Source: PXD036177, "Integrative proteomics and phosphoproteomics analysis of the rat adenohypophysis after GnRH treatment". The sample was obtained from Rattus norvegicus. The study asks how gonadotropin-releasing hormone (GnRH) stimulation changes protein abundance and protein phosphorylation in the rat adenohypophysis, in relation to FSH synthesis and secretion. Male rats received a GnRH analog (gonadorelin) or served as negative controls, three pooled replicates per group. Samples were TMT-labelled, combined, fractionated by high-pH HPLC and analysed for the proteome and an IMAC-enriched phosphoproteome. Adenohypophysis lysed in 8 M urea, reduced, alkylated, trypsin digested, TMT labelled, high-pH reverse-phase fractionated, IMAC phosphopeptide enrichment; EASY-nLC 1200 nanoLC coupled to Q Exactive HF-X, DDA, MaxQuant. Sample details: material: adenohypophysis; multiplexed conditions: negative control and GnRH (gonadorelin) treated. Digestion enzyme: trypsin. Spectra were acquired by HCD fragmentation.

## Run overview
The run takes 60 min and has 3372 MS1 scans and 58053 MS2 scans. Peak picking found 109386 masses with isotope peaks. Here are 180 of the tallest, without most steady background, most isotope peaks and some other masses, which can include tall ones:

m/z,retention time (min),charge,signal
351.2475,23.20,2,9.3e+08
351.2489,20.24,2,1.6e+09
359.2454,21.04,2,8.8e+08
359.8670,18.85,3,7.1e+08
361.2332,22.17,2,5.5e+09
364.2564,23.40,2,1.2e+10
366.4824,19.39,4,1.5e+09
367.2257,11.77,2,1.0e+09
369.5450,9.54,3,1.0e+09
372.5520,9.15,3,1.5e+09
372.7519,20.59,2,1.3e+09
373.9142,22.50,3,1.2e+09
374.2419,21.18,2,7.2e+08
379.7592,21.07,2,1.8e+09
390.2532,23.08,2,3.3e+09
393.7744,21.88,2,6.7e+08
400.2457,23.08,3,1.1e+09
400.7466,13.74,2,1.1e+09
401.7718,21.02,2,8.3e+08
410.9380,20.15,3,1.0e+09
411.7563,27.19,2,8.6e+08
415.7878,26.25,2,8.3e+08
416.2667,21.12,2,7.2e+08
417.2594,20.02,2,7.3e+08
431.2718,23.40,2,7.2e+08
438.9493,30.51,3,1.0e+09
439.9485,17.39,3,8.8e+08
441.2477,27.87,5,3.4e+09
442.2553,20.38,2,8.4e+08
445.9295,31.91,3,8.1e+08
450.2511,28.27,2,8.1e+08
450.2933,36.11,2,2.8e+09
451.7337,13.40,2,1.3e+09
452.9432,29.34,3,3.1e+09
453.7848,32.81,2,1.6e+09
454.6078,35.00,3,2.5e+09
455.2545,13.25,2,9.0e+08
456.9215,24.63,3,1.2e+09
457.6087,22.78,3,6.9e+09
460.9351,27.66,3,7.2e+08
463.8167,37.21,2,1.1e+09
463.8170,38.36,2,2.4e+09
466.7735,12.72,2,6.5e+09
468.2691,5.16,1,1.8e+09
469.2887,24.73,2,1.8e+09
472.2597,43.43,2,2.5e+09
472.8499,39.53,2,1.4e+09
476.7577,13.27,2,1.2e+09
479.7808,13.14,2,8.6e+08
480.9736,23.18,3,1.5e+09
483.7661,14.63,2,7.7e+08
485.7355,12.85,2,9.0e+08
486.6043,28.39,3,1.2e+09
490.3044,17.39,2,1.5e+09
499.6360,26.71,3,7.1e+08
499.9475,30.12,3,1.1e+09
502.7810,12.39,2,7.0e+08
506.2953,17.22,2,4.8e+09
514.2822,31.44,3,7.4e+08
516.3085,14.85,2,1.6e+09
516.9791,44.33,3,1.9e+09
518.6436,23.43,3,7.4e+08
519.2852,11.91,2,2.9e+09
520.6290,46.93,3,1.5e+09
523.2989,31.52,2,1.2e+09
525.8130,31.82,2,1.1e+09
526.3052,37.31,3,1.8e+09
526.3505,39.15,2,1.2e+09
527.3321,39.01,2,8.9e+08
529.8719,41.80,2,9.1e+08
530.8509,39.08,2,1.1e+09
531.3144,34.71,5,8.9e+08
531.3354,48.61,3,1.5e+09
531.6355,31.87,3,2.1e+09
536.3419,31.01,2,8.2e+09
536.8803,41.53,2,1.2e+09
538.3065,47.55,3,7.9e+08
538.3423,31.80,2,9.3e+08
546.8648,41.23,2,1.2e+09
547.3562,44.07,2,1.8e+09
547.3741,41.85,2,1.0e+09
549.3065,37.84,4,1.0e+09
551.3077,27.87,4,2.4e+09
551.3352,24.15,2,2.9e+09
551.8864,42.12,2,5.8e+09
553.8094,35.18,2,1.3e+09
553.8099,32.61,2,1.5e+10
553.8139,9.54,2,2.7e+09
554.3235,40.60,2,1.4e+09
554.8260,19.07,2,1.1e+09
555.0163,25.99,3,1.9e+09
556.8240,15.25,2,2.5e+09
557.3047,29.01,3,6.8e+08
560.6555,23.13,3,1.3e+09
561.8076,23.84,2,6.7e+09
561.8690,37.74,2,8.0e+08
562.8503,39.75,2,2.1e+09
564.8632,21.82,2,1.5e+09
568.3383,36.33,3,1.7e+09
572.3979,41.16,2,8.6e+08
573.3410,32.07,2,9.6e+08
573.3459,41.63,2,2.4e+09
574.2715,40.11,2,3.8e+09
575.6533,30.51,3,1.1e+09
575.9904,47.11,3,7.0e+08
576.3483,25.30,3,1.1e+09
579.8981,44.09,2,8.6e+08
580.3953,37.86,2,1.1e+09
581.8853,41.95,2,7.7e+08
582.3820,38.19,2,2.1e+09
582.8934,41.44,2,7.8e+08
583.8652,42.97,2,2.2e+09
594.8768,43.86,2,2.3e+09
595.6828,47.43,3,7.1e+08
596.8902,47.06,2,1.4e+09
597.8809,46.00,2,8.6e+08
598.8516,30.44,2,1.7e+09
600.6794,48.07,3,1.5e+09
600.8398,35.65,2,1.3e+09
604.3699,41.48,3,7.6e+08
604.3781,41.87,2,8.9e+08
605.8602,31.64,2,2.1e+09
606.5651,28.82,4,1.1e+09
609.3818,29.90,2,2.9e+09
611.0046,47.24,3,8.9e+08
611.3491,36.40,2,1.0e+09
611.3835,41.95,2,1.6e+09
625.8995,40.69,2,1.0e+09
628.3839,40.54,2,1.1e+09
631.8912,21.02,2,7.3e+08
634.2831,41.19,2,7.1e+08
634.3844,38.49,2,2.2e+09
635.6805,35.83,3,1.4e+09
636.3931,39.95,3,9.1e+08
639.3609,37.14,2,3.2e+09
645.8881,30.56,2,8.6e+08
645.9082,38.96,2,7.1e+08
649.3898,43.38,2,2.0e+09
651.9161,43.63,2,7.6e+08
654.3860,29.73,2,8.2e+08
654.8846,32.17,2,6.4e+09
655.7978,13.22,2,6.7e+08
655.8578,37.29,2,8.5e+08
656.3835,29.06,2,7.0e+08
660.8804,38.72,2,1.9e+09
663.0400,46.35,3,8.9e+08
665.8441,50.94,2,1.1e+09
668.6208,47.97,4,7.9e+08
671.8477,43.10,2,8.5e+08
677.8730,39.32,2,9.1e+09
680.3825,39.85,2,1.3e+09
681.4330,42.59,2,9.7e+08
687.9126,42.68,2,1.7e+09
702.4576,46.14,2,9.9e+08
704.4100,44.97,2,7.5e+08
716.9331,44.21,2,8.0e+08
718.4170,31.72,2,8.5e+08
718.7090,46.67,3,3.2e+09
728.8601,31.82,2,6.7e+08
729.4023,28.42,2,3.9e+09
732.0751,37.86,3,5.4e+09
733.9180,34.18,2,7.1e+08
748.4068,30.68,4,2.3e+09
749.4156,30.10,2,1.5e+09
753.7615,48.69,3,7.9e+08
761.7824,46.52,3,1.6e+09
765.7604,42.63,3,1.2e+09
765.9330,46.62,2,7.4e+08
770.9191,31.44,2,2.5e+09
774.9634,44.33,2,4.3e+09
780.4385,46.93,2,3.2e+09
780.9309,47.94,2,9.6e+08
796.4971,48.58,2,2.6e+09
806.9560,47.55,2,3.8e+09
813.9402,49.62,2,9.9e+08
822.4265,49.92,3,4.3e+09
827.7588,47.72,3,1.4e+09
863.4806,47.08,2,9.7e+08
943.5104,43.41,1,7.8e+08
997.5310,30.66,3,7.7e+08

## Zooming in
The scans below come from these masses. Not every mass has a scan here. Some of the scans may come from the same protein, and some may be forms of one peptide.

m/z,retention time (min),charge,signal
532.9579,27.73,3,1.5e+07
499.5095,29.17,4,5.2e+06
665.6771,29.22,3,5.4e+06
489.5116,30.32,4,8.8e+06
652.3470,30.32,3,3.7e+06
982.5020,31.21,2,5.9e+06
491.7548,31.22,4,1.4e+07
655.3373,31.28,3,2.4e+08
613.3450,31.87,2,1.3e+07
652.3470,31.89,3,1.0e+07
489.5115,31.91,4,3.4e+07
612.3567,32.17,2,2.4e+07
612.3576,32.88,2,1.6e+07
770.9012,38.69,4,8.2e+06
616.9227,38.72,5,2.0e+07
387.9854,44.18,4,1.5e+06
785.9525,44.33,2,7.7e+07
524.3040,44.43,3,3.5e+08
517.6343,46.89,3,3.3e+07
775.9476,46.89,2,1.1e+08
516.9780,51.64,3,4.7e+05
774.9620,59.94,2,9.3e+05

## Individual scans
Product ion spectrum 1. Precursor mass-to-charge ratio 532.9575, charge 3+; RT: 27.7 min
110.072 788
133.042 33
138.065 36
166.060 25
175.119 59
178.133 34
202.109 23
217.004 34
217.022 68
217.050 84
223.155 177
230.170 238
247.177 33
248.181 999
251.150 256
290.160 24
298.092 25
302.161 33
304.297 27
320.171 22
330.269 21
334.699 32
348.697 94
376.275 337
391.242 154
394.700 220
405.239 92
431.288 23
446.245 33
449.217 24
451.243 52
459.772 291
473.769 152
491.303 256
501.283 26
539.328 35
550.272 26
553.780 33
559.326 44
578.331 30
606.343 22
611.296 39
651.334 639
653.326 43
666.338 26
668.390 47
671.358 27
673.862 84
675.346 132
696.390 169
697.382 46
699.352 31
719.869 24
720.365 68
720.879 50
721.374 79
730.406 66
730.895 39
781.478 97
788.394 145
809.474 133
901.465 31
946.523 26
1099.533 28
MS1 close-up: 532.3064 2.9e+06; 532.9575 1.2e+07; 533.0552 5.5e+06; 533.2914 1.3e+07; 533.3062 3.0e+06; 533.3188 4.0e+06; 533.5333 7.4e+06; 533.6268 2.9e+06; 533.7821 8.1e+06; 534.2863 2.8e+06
Match: [TMT6plex]-HLSELHC[Carbamidomethyl]DK[TMT6plex]
Estimated confidence: fairly high
From: Hemoglobin subunit beta-1 (Hbb, P02091) (or a close relative)
Marked peaks:
immonium H	110.072
y3	651.334
y1	376.275
int. LH	251.150
y2	491.303
tag ion	230.170
y4²⁺	394.700
int. LH-CO	223.155
b4	696.390
b6²⁺	473.769
y4	788.394
b5	809.474
a5	781.478
b4²⁺	348.697
b5²⁺	405.239
y5²⁺	451.243
a4	668.390
b8²⁺	611.296
b7²⁺	553.780
immonium C(cam)	133.042
y5	901.465
y7-H2O	1099.533
b6	946.523
y7-H2O²⁺	550.272

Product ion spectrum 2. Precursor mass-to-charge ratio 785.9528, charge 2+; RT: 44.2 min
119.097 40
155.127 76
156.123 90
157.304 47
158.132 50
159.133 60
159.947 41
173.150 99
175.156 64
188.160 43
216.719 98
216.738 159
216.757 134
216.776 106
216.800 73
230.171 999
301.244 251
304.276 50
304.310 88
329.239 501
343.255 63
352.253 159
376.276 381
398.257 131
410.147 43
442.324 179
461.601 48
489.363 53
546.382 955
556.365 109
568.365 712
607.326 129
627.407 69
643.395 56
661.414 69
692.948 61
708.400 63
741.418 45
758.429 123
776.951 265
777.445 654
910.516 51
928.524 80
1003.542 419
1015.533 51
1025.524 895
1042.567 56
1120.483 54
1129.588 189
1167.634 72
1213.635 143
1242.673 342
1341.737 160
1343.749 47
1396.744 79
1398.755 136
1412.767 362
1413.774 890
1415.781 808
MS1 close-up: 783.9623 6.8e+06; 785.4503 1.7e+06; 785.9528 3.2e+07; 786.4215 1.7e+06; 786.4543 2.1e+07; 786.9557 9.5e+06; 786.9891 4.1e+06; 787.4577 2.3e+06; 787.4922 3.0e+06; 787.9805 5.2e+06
Match: [TMT6plex]-VINAFNDGLK[TMT6plex] plus a sodium ion in place of a proton (+21.982 Da), site not determined
Estimated confidence: fairly high
From: Hemoglobin subunit beta-1 (Hbb, P02091) (or a close relative)
Marked peaks:
tag ion	230.171
y3	546.382
b7	1025.524
p-NH3²⁺	777.445
b1	329.239
y1	376.276
y9	1242.673
p-H2O²⁺	776.951
a1	301.244
y8	1129.588
b2	442.324
b3	556.365
b4	627.407
y2	489.363
y7	1015.533

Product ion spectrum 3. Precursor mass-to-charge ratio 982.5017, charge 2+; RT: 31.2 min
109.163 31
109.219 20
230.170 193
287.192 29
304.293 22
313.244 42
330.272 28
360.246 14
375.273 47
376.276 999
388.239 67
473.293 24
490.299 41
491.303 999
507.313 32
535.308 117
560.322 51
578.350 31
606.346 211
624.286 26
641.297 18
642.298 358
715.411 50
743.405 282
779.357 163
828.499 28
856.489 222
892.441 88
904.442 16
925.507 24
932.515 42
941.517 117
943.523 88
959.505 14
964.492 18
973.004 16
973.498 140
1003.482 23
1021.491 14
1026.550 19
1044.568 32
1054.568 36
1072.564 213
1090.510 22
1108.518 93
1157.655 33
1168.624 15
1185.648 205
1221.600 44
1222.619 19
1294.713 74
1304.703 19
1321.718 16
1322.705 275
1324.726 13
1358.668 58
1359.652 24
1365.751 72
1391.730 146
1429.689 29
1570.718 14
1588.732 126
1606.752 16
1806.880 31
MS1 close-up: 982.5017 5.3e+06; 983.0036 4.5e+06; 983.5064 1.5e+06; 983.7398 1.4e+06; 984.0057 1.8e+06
Match: [TMT6plex]-GTFAHLSELHC[Trioxidation]DK[TMT6plex]
Estimated confidence: fairly high
From: Hemoglobin subunit beta-1 (Hbb, P02091) (or a close relative)
Marked peaks:
y2	491.303
y1	376.276
y3	642.298
b5	743.405
b10	1322.705
b6	856.489
b8	1072.564
b4	606.346
b9	1185.648
tag ion	230.170
y4	779.357
p-H2O²⁺	973.498
b12	1588.732
b3	535.308
y7	1108.518
b7	943.523
y5	892.441
a10	1294.713
b2	388.239
y9	1358.668
a5	715.411
y8	1221.600
a9	1157.655
a3	507.313
a8	1044.568
a4	578.350
y10	1429.689
b1	287.192
a6	828.499
y3-H2O	624.286
y2-H2O	473.293
b7-H2O	925.507
y6-H2O	1003.482
y7-H2O	1090.510
b10-H2O	1304.703
b12-H2O	1570.718
y6	1021.491
a2	360.246

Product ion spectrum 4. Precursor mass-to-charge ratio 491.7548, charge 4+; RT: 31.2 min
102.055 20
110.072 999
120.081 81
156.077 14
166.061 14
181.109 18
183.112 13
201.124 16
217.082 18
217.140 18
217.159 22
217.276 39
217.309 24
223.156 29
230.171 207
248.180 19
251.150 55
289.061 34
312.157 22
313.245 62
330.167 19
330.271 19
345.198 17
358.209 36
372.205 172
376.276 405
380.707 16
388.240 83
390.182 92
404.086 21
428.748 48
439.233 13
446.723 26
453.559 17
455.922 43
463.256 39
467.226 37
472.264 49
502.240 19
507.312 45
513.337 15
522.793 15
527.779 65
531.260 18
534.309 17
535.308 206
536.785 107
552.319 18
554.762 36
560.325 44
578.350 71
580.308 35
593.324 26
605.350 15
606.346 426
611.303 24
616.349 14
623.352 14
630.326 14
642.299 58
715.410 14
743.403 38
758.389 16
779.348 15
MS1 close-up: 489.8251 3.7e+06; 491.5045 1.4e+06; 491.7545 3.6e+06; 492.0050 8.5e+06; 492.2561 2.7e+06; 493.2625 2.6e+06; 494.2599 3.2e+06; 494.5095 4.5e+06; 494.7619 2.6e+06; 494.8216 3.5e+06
The same neutral mass as scan 3, in a different charge state and at about the same time. Shared peaks include that scan's b2, b3, b4, b5, y1, y3 and y4.
Match: [TMT6plex]-GTFAHLSELHC[Trioxidation]DK[TMT6plex]
Estimated confidence: fairly high
From: Hemoglobin subunit beta-1 (Hbb, P02091) (or a close relative)
Marked peaks:
immonium H	110.072
b4	606.346
y1	376.276
tag ion	230.171
b3	535.308
b5²⁺	372.205
b8²⁺	536.785
y4²⁺	390.182
b2	388.240
immonium F	120.081
a4	578.350
b8-H2O²⁺	527.779
y3	642.299
int. HL	251.150
b7²⁺	472.264
b6²⁺	428.748
a3	507.312
b7-H2O²⁺	463.256
b5	743.403
int. HLSE	467.226
y7²⁺	554.762
int. HC[Trioxidation]	289.061
int. HL-CO	223.156
y5²⁺	446.723
b9²⁺	593.324
y8²⁺	611.303
int. LSE-H2O	312.157
int. HC[Trioxidation]D	404.086
immonium E	102.055
int. LSE	330.167
y6-H2O²⁺	502.240
int. SE	217.082
y9³⁺	453.559
int. LS	201.124
y4	779.348
a5	715.410
int. LS-H2O	183.112

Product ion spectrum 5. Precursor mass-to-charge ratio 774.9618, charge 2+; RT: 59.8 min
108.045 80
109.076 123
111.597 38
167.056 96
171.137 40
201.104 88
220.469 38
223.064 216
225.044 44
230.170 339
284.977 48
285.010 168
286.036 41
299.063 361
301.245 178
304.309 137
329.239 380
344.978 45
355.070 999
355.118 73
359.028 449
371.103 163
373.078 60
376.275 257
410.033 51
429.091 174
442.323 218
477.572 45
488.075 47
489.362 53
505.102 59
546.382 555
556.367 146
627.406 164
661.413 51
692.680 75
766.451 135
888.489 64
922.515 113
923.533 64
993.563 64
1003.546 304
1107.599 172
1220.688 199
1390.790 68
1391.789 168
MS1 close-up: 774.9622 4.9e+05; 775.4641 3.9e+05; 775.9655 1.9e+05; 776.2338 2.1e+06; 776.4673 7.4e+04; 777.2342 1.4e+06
Against scan 2, this peptide measures about 21.98 Da lighter. Recurring here: that scan's b1, b2, b3, b4, y1, y2 and y3. Moved by the same mass: scan 2's b7 to 1003.546, y7 to 993.563, y8 to 1107.599, y9 to 1220.688.
Match: [TMT6plex]-VINAFNDGLK[TMT6plex]
Estimated confidence: high
From: Hemoglobin subunit beta-1 (Hbb, P02091) (or a close relative)
Marked peaks:
y3	546.382
b1	329.239
tag ion	230.170
b7	1003.546
y1	376.275
b2	442.323
y9	1220.688
a1	301.245
y8	1107.599
b4	627.406
b3	556.367
p-NH3²⁺	766.451
y6	922.515
y7	993.563
y2	489.362
y4	661.413

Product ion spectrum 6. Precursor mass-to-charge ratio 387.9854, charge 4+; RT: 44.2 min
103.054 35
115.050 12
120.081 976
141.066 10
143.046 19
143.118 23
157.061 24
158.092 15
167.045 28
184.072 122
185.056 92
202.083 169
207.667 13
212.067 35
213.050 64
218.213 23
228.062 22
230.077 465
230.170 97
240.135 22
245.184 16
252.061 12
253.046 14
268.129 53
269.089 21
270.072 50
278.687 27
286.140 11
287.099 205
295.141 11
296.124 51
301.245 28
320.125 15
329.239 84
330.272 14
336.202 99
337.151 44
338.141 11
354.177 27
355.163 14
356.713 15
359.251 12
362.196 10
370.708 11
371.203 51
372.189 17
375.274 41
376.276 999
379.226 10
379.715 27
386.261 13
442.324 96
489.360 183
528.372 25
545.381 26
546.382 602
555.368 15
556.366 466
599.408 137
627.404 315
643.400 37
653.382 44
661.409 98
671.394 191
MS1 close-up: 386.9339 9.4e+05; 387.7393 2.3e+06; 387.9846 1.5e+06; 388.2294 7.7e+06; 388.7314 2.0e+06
The same neutral mass as scan 5, in a different charge state, but 16 min earlier. The peaks in common include scan 5's b1, b2, b3, b4, y1, y2, y3 and y4.
Match: [TMT6plex]-VINAFNDGLK[TMT6plex]
Estimated confidence: high
From: Hemoglobin subunit beta-1 (Hbb, P02091) (or a close relative)
Marked peaks:
y1	376.276
immonium F	120.081
y3	546.382
b3	556.366
int. ND	230.077
b4	627.404
int. NDG	287.099
y2	489.360
int. ND-CO	202.083
a4	599.408
y4	661.409
tag ion	230.170
b2	442.324
b1	329.239
y4-H2O	643.400
a1	301.245
y5-NH3²⁺	379.715
a3	528.372
y2²⁺	245.184
y1-NH3	359.251
int. DGL	286.140
y5-H2O²⁺	379.226

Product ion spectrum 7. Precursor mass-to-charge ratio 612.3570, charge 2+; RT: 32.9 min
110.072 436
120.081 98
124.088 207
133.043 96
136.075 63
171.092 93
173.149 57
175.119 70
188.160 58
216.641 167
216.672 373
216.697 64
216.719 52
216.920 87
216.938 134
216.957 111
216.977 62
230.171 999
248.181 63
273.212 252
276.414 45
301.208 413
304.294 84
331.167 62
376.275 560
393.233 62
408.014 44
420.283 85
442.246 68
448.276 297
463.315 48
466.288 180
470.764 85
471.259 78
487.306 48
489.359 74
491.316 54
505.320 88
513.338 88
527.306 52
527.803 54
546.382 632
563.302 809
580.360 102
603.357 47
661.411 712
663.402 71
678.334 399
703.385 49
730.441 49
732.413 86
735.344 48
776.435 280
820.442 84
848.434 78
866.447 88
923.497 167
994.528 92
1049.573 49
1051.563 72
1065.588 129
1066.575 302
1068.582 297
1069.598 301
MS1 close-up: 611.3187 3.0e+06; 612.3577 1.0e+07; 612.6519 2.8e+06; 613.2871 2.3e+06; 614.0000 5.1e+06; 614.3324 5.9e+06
Match: [TMT6plex]-AFDDGLK[TMT6plex]
Estimated confidence: high
From: Hemoglobin subunit beta-1 (Hbb, P02091) (or a close relative)
Marked peaks:
tag ion	230.171
b3	563.302
y4	661.411
y3	546.382
y1	376.275
b1	301.208
b4	678.334
b2	448.276
y5	776.435
a1	273.212
y6	923.497
immonium F	120.081
a2	420.283
a6	820.442
b6	848.434
y2	489.359
b5	735.344
p-H2O²⁺	603.357

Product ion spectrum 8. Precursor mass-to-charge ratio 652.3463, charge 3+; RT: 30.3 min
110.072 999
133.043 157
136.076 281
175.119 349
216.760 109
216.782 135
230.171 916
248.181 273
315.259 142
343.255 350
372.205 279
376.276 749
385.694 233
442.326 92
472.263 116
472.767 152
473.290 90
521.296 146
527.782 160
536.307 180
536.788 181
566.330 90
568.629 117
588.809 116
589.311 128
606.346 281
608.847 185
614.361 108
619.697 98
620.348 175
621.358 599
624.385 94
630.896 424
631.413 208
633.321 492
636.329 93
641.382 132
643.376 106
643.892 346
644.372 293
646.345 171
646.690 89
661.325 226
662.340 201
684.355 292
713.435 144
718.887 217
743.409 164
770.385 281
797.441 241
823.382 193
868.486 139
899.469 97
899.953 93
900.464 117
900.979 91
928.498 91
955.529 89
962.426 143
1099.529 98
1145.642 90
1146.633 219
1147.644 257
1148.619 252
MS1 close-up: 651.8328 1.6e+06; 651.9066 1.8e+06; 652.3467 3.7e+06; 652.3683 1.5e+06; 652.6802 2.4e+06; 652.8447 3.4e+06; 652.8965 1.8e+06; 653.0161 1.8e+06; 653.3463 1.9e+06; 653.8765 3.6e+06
Relative to scan 3, the neutral mass is about 8.97 Da lighter. Shared peaks include that scan's b4, b5 and y1. Moved by the same mass: that scan's y3 to 633.321, y4 to 770.385, y7 to 1099.529.
Match: [TMT6plex]-GTFAHLSELHC[Carbamidomethyl]D[Dehydrated]K[TMT6plex]
Estimated confidence: fairly high
From: Hemoglobin subunit beta-1 (Hbb, P02091) (or a close relative)
Marked peaks:
immonium H	110.072
tag ion	230.171
y1	376.276
y3	633.321
y4	770.385
b4	606.346
b5²⁺	372.205
y4²⁺	385.694
b8²⁺	536.788
p-H2O³⁺	646.345
b5	743.409
b8-H2O²⁺	527.782
immonium C(cam)	133.043
b7²⁺	472.263
y7	1099.529
y2	473.290

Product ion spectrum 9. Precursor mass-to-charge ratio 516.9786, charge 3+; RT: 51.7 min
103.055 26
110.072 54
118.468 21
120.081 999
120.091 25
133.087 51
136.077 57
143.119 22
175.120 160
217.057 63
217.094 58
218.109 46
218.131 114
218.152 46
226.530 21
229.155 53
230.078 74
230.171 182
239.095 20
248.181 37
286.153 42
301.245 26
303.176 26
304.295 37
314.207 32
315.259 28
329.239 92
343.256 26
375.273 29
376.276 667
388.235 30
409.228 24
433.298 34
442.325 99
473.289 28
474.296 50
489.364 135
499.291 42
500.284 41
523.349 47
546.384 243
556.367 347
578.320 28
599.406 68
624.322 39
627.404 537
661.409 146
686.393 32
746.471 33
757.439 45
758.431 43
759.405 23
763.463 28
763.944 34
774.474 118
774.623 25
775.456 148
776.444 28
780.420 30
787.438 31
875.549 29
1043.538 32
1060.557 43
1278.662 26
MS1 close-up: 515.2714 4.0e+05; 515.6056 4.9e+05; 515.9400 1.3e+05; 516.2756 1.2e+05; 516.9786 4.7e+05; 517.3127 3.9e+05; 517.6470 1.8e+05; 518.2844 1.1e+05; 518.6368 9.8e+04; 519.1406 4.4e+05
Same neutral mass as scan 6, at another charge, but 7 min later. Recurring here: scan 6's b1, b2, b3, b4, y1, y2, y3 and y4.
Match: [TMT6plex]-VINAFNDGLK[TMT6plex]
Estimated confidence: high
From: Hemoglobin subunit beta-1 (Hbb, P02091) (or a close relative)
Marked peaks:
immonium F	120.081
y1	376.276
b4	627.404
b3	556.367
y3	546.384
tag ion	230.171
y5	775.456
y4	661.409
y2	489.364
b5	774.474
b2	442.325
b1	329.239
int. ND	230.078
a4	599.406
b5-NH3	757.439
y5-NH3	758.431
b8	1060.557
b8-NH3	1043.538
y5²⁺	388.235
a1	301.245

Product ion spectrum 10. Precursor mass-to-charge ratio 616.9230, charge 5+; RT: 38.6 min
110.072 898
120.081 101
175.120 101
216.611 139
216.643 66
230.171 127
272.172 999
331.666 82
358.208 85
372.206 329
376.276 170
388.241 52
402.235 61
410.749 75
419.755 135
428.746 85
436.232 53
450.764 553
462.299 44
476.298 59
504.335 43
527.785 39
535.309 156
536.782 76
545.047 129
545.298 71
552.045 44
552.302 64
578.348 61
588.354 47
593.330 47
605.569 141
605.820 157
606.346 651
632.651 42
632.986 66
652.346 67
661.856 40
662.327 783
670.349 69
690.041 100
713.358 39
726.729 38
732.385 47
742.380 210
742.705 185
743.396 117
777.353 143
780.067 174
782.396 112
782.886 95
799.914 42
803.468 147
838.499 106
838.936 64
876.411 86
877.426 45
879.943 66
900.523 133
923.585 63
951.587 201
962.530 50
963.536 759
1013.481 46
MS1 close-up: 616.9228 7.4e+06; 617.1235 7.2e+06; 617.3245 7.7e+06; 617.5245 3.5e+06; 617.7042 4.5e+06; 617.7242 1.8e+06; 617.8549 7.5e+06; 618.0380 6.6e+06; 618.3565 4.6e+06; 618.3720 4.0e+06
Compared with scan 4, this peptide measures about 1116.59 Da heavier. Recurring here: that scan's b2, b3, b4, b5, b5²⁺, b6²⁺, b8²⁺ and b9²⁺.
Match: [TMT6plex]-GTFAHLSELHC[Carbamidomethyl]DK[TMT6plex]LHVDPENFR
Estimated confidence: high
From: Hemoglobin subunit beta-1 (Hbb, P02091) (or a close relative)
Marked peaks:
immonium H	110.072
y5	662.327
b4	606.346
b5²⁺	372.206
y16³⁺	742.380
y17³⁺	780.067
b3	535.309
y6	777.353
tag ion	230.171
b5	743.396
y1	175.120
immonium F	120.081
b14³⁺	690.041
y7	876.411
b6²⁺	428.746
y5²⁺	331.666
b8²⁺	536.782
y14³⁺	670.349
b13³⁺	652.346
y12²⁺	879.943
y13³⁺ 13C	632.986
a4	578.348
y3	436.232
b2	388.241
b9²⁺	593.330
y8	1013.481
y13³⁺	632.651
b10²⁺	661.856
y15³⁺	713.358
b8-H2O²⁺	527.785
Likely co-fragmented peptide: [TMT6plex]-IHSITGLPPAMQK[TMT6plex] (3+, m/z 617.70): y1 376.276, y2 504.335, y5 803.468, b6 838.499, y6 900.523, b7 951.587

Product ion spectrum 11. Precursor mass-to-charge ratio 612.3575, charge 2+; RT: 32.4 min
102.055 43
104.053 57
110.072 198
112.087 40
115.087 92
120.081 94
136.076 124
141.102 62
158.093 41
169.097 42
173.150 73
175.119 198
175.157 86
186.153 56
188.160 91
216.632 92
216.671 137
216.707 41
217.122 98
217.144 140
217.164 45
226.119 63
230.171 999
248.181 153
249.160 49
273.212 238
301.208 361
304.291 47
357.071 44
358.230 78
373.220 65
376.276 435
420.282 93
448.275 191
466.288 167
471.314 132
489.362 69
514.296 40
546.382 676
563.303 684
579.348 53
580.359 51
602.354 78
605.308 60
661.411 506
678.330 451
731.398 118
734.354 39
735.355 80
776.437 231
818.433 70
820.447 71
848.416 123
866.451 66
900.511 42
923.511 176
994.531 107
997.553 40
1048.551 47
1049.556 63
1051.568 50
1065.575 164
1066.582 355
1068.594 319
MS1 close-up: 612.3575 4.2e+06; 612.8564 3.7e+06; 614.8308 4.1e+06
Same precursor as scan 7. Recurring here: that scan's b4, b5, y1, y2, y3, y4, y5 and y6.
Match: [TMT6plex]-AFDDGLK[TMT6plex]
Estimated confidence: high
From: Hemoglobin subunit beta-1 (Hbb, P02091) (or a close relative)
Marked peaks:
tag ion	230.171
b3	563.303
y3	546.382
y4	661.411
b4	678.330
y1	376.276
b1	301.208
a1	273.212
y5	776.437
b2	448.275
y6	923.511
immonium F	120.081
a2	420.282
b5	735.355
y2	489.362

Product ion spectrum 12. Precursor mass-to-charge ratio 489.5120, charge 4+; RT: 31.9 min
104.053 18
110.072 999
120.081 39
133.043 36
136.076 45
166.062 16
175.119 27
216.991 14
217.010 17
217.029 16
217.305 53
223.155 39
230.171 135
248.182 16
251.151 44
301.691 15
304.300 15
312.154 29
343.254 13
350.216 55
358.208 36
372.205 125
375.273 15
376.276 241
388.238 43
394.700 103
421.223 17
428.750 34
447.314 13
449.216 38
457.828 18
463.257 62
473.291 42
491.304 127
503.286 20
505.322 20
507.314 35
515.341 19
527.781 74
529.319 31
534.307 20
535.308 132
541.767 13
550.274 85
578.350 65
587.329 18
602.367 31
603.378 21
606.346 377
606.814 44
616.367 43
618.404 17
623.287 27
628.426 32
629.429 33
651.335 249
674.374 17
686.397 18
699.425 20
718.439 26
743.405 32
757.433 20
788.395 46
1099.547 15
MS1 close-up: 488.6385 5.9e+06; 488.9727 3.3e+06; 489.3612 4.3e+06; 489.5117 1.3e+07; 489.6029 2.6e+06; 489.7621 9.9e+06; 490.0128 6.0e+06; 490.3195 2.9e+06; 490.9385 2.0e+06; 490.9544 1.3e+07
Same neutral mass as scan 8, in a different charge state, but 2 min later. A modification may sit on another residue here, which would move the fragments between the two sites. The peaks in common include that scan's b4, b5, b5²⁺, y1 and y7.
Match: [TMT6plex]-GTFAHLS[Dehydrated]ELHC[Carbamidomethyl]DK[TMT6plex]
Estimated confidence: fairly high
Other possibilities: [TMT6plex]-GTFAHLSE[Dehydrated]LHC[Carbamidomethyl]DK[TMT6plex] - very low
From: Hemoglobin subunit beta-1 (Hbb, P02091) (or a close relative)
Marked peaks for the leading candidate:
immonium H	110.072
b4	606.346
y3	651.335
y1	376.276
tag ion	230.171
b3	535.308
y2	491.304
b5²⁺	372.205
y4²⁺	394.700
y7²⁺	550.274
b8²⁺	527.781
a4	578.350
b7²⁺	463.257
y4	788.395
y8²⁺	606.814
int. HL	251.151
b2	388.238
y2-H2O	473.291
immonium F	120.081
int. HL-CO	223.155
int. HLS[Dehydrated]E	449.216
immonium C(cam)	133.043
a3	507.314
b6²⁺	428.750
b5	743.405
int. LS[Dehydrated]E	312.154
y7	1099.547
y7-NH3²⁺	541.767

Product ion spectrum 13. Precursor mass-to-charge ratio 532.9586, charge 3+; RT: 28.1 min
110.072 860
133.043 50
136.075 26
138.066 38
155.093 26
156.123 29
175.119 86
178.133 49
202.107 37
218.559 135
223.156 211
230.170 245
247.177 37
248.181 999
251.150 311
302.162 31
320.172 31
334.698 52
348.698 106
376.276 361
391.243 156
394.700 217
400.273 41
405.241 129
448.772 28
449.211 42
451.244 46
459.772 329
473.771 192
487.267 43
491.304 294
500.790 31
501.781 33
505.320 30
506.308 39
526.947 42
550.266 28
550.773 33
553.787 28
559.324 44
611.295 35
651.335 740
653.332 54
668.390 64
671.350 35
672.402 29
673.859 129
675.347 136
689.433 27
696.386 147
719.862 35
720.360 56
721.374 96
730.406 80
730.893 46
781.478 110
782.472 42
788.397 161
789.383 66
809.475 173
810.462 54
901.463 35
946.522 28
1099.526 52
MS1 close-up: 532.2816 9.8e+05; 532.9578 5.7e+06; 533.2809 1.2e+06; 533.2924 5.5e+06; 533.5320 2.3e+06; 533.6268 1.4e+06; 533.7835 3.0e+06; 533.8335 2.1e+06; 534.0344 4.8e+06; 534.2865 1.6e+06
The same precursor as scan 1 and at about the same time. The peaks in common include that scan's b7²⁺, b8²⁺, y1, y2, y3, y4, y4²⁺ and y5²⁺.
Match: [TMT6plex]-HLSELHC[Carbamidomethyl]DK[TMT6plex]
Estimated confidence: high
From: Hemoglobin subunit beta-1 (Hbb, P02091) (or a close relative)
Marked peaks:
immonium H	110.072
y3	651.335
y1	376.276
int. LH	251.150
y2	491.304
tag ion	230.170
y4²⁺	394.700
int. LH-CO	223.156
b6²⁺	473.771
b5	809.475
y4	788.397
b4	696.386
b5²⁺	405.241
a5	781.478
b4²⁺	348.698
a4	668.390
immonium C(cam)	133.043
y5²⁺	451.244
b8²⁺	611.295
y7-NH3²⁺	550.773
b6	946.522
b7²⁺	553.787

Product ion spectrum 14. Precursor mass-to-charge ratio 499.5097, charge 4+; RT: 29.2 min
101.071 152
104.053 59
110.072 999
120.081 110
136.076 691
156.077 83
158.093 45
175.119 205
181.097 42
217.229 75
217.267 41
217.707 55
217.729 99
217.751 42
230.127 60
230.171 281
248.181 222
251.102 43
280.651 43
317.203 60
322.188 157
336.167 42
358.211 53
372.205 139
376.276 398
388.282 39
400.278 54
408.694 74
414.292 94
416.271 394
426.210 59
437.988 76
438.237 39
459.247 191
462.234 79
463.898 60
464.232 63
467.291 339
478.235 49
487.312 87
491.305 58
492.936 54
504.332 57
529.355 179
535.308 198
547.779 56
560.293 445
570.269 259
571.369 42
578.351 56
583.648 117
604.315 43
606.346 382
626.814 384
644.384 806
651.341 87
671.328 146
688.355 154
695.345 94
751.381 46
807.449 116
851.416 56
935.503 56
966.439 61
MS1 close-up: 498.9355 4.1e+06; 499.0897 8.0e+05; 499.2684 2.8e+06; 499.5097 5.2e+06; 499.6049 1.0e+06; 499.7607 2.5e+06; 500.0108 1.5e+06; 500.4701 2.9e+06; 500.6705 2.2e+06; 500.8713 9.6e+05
Relative to scan 4, the neutral mass is about 31.02 Da heavier. The peaks in common include that scan's b3, b4, b5²⁺ and y1. Moved by the same mass, divided by the ion's charge: that scan's y7²⁺ to 570.269, y8²⁺ to 626.814, y9³⁺ to 463.898.
Match: [TMT6plex]-GTFAHLSELHC[Carbamidomethyl]DK[TMT6plex] + a sodium ion in place of a proton (+21.982 Da) (site open)
Estimated confidence: fairly high
From: Hemoglobin subunit beta-1 (Hbb, P02091) (or a close relative)
Marked peaks:
immonium H	110.072
y1	376.276
y8²⁺	626.814
b4	606.346
tag ion	230.171
y7²⁺	570.269
b3	535.308
int. AHL	322.188
b5²⁺	372.205
immonium F	120.081
y9²⁺	695.345
y3	651.341
y9³⁺ 13C	464.232
y9³⁺	463.898
y2	491.305
a4	578.351
b8²⁺	547.779
b9²⁺	604.315

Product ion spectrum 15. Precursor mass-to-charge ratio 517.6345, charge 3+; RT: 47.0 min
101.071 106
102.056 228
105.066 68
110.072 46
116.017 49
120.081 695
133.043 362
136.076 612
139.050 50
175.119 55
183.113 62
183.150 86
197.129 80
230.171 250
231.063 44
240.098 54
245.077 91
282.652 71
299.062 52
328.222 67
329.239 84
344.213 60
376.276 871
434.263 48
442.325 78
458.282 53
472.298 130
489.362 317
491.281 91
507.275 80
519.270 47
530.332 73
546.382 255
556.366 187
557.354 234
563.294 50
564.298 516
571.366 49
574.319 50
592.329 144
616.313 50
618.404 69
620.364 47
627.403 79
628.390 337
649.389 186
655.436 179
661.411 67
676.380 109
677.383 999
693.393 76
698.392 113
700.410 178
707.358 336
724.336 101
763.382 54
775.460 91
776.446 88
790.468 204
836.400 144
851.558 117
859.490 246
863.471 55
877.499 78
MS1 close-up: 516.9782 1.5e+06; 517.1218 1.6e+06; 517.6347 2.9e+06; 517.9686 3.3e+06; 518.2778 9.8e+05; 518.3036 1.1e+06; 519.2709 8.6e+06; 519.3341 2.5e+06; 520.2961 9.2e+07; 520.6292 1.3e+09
Compared with scan 11, this peptide measures about 327.18 Da heavier. Recurring here: that scan's y1, y2, y3, y4 and y5. Shifted by that mass: that scan's b1 to 628.390 (b4 here), b2 to 775.460 (b5 here).
Match: [TMT6plex]-VIN[Deamidated]AFDDGLK[TMT6plex]
Estimated confidence: high
From: Hemoglobin subunit beta-1 (Hbb, P02091) (or a close relative)
Marked peaks:
y1	376.276
immonium F	120.081
b4	628.390
y2	489.362
y3	546.382
tag ion	230.171
b3	557.354
b5	775.460
y5	776.446
b1	329.239
b2	442.325
y4	661.411

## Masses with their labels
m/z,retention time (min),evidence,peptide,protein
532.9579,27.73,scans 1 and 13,[TMT6plex]-HLSELHC[Carbamidomethyl]DK[TMT6plex],Hbb (or a close relative)
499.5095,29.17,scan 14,[TMT6plex]-GTFAHLSELHC[Carbamidomethyl]DK[TMT6plex] with a sodium ion in place of a proton (+21.982 Da); the site is not settled,Hbb (or a close relative)
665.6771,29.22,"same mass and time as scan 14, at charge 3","[TMT6plex]-GTFAHLSELHC[Carbamidomethyl]DK[TMT6plex], carrying a sodium ion in place of a proton (+21.982 Da) at an undetermined site",Hbb (or a close relative)
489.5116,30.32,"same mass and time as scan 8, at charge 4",[TMT6plex]-GTFAHLSELHC[Carbamidomethyl]D[Dehydrated]K[TMT6plex],Hbb (or a close relative)
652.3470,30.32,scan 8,[TMT6plex]-GTFAHLSELHC[Carbamidomethyl]D[Dehydrated]K[TMT6plex],Hbb (or a close relative)
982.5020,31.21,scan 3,[TMT6plex]-GTFAHLSELHC[Trioxidation]DK[TMT6plex],Hbb (or a close relative)
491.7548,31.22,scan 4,[TMT6plex]-GTFAHLSELHC[Trioxidation]DK[TMT6plex],Hbb (or a close relative)
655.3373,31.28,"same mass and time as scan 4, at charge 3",[TMT6plex]-GTFAHLSELHC[Trioxidation]DK[TMT6plex],Hbb (or a close relative)
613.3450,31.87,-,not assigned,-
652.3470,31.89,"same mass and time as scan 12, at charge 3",[TMT6plex]-GTFAHLS[Dehydrated]ELHC[Carbamidomethyl]DK[TMT6plex] (site uncertain),Hbb (or a close relative)
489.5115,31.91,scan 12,[TMT6plex]-GTFAHLS[Dehydrated]ELHC[Carbamidomethyl]DK[TMT6plex] (site uncertain),Hbb (or a close relative)
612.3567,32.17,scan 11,[TMT6plex]-AFDDGLK[TMT6plex],Hbb (or a close relative)
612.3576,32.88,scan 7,[TMT6plex]-AFDDGLK[TMT6plex],Hbb (or a close relative)
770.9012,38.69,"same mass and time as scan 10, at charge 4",[TMT6plex]-GTFAHLSELHC[Carbamidomethyl]DK[TMT6plex]LHVDPENFR,Hbb (or a close relative)
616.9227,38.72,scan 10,[TMT6plex]-GTFAHLSELHC[Carbamidomethyl]DK[TMT6plex]LHVDPENFR,Hbb (or a close relative)
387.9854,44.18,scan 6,[TMT6plex]-VINAFNDGLK[TMT6plex],Hbb (or a close relative)
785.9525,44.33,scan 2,"[TMT6plex]-VINAFNDGLK[TMT6plex], carrying a sodium ion in place of a proton (+21.982 Da) at an undetermined site",Hbb (or a close relative)
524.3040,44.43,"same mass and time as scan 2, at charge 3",[TMT6plex]-VINAFNDGLK[TMT6plex] with a sodium ion in place of a proton (+21.982 Da); the site is not settled,Hbb (or a close relative)
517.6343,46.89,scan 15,[TMT6plex]-VIN[Deamidated]AFDDGLK[TMT6plex],Hbb (or a close relative)
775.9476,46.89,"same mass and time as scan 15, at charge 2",[TMT6plex]-VIN[Deamidated]AFDDGLK[TMT6plex],Hbb (or a close relative)
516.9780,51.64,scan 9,[TMT6plex]-VINAFNDGLK[TMT6plex],Hbb (or a close relative)
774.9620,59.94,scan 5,[TMT6plex]-VINAFNDGLK[TMT6plex],Hbb (or a close relative)

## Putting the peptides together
- Scans 1, 2, 3, 4, 5, 6, 7, 8, 9, 10, 11, 12, 13, 14 and 15: 6 peptides of Hemoglobin subunit beta-1 (Hbb, P02091). These scans cover residues 68-77 and 84-105 of its 147 residues. Each could also come from a close relative.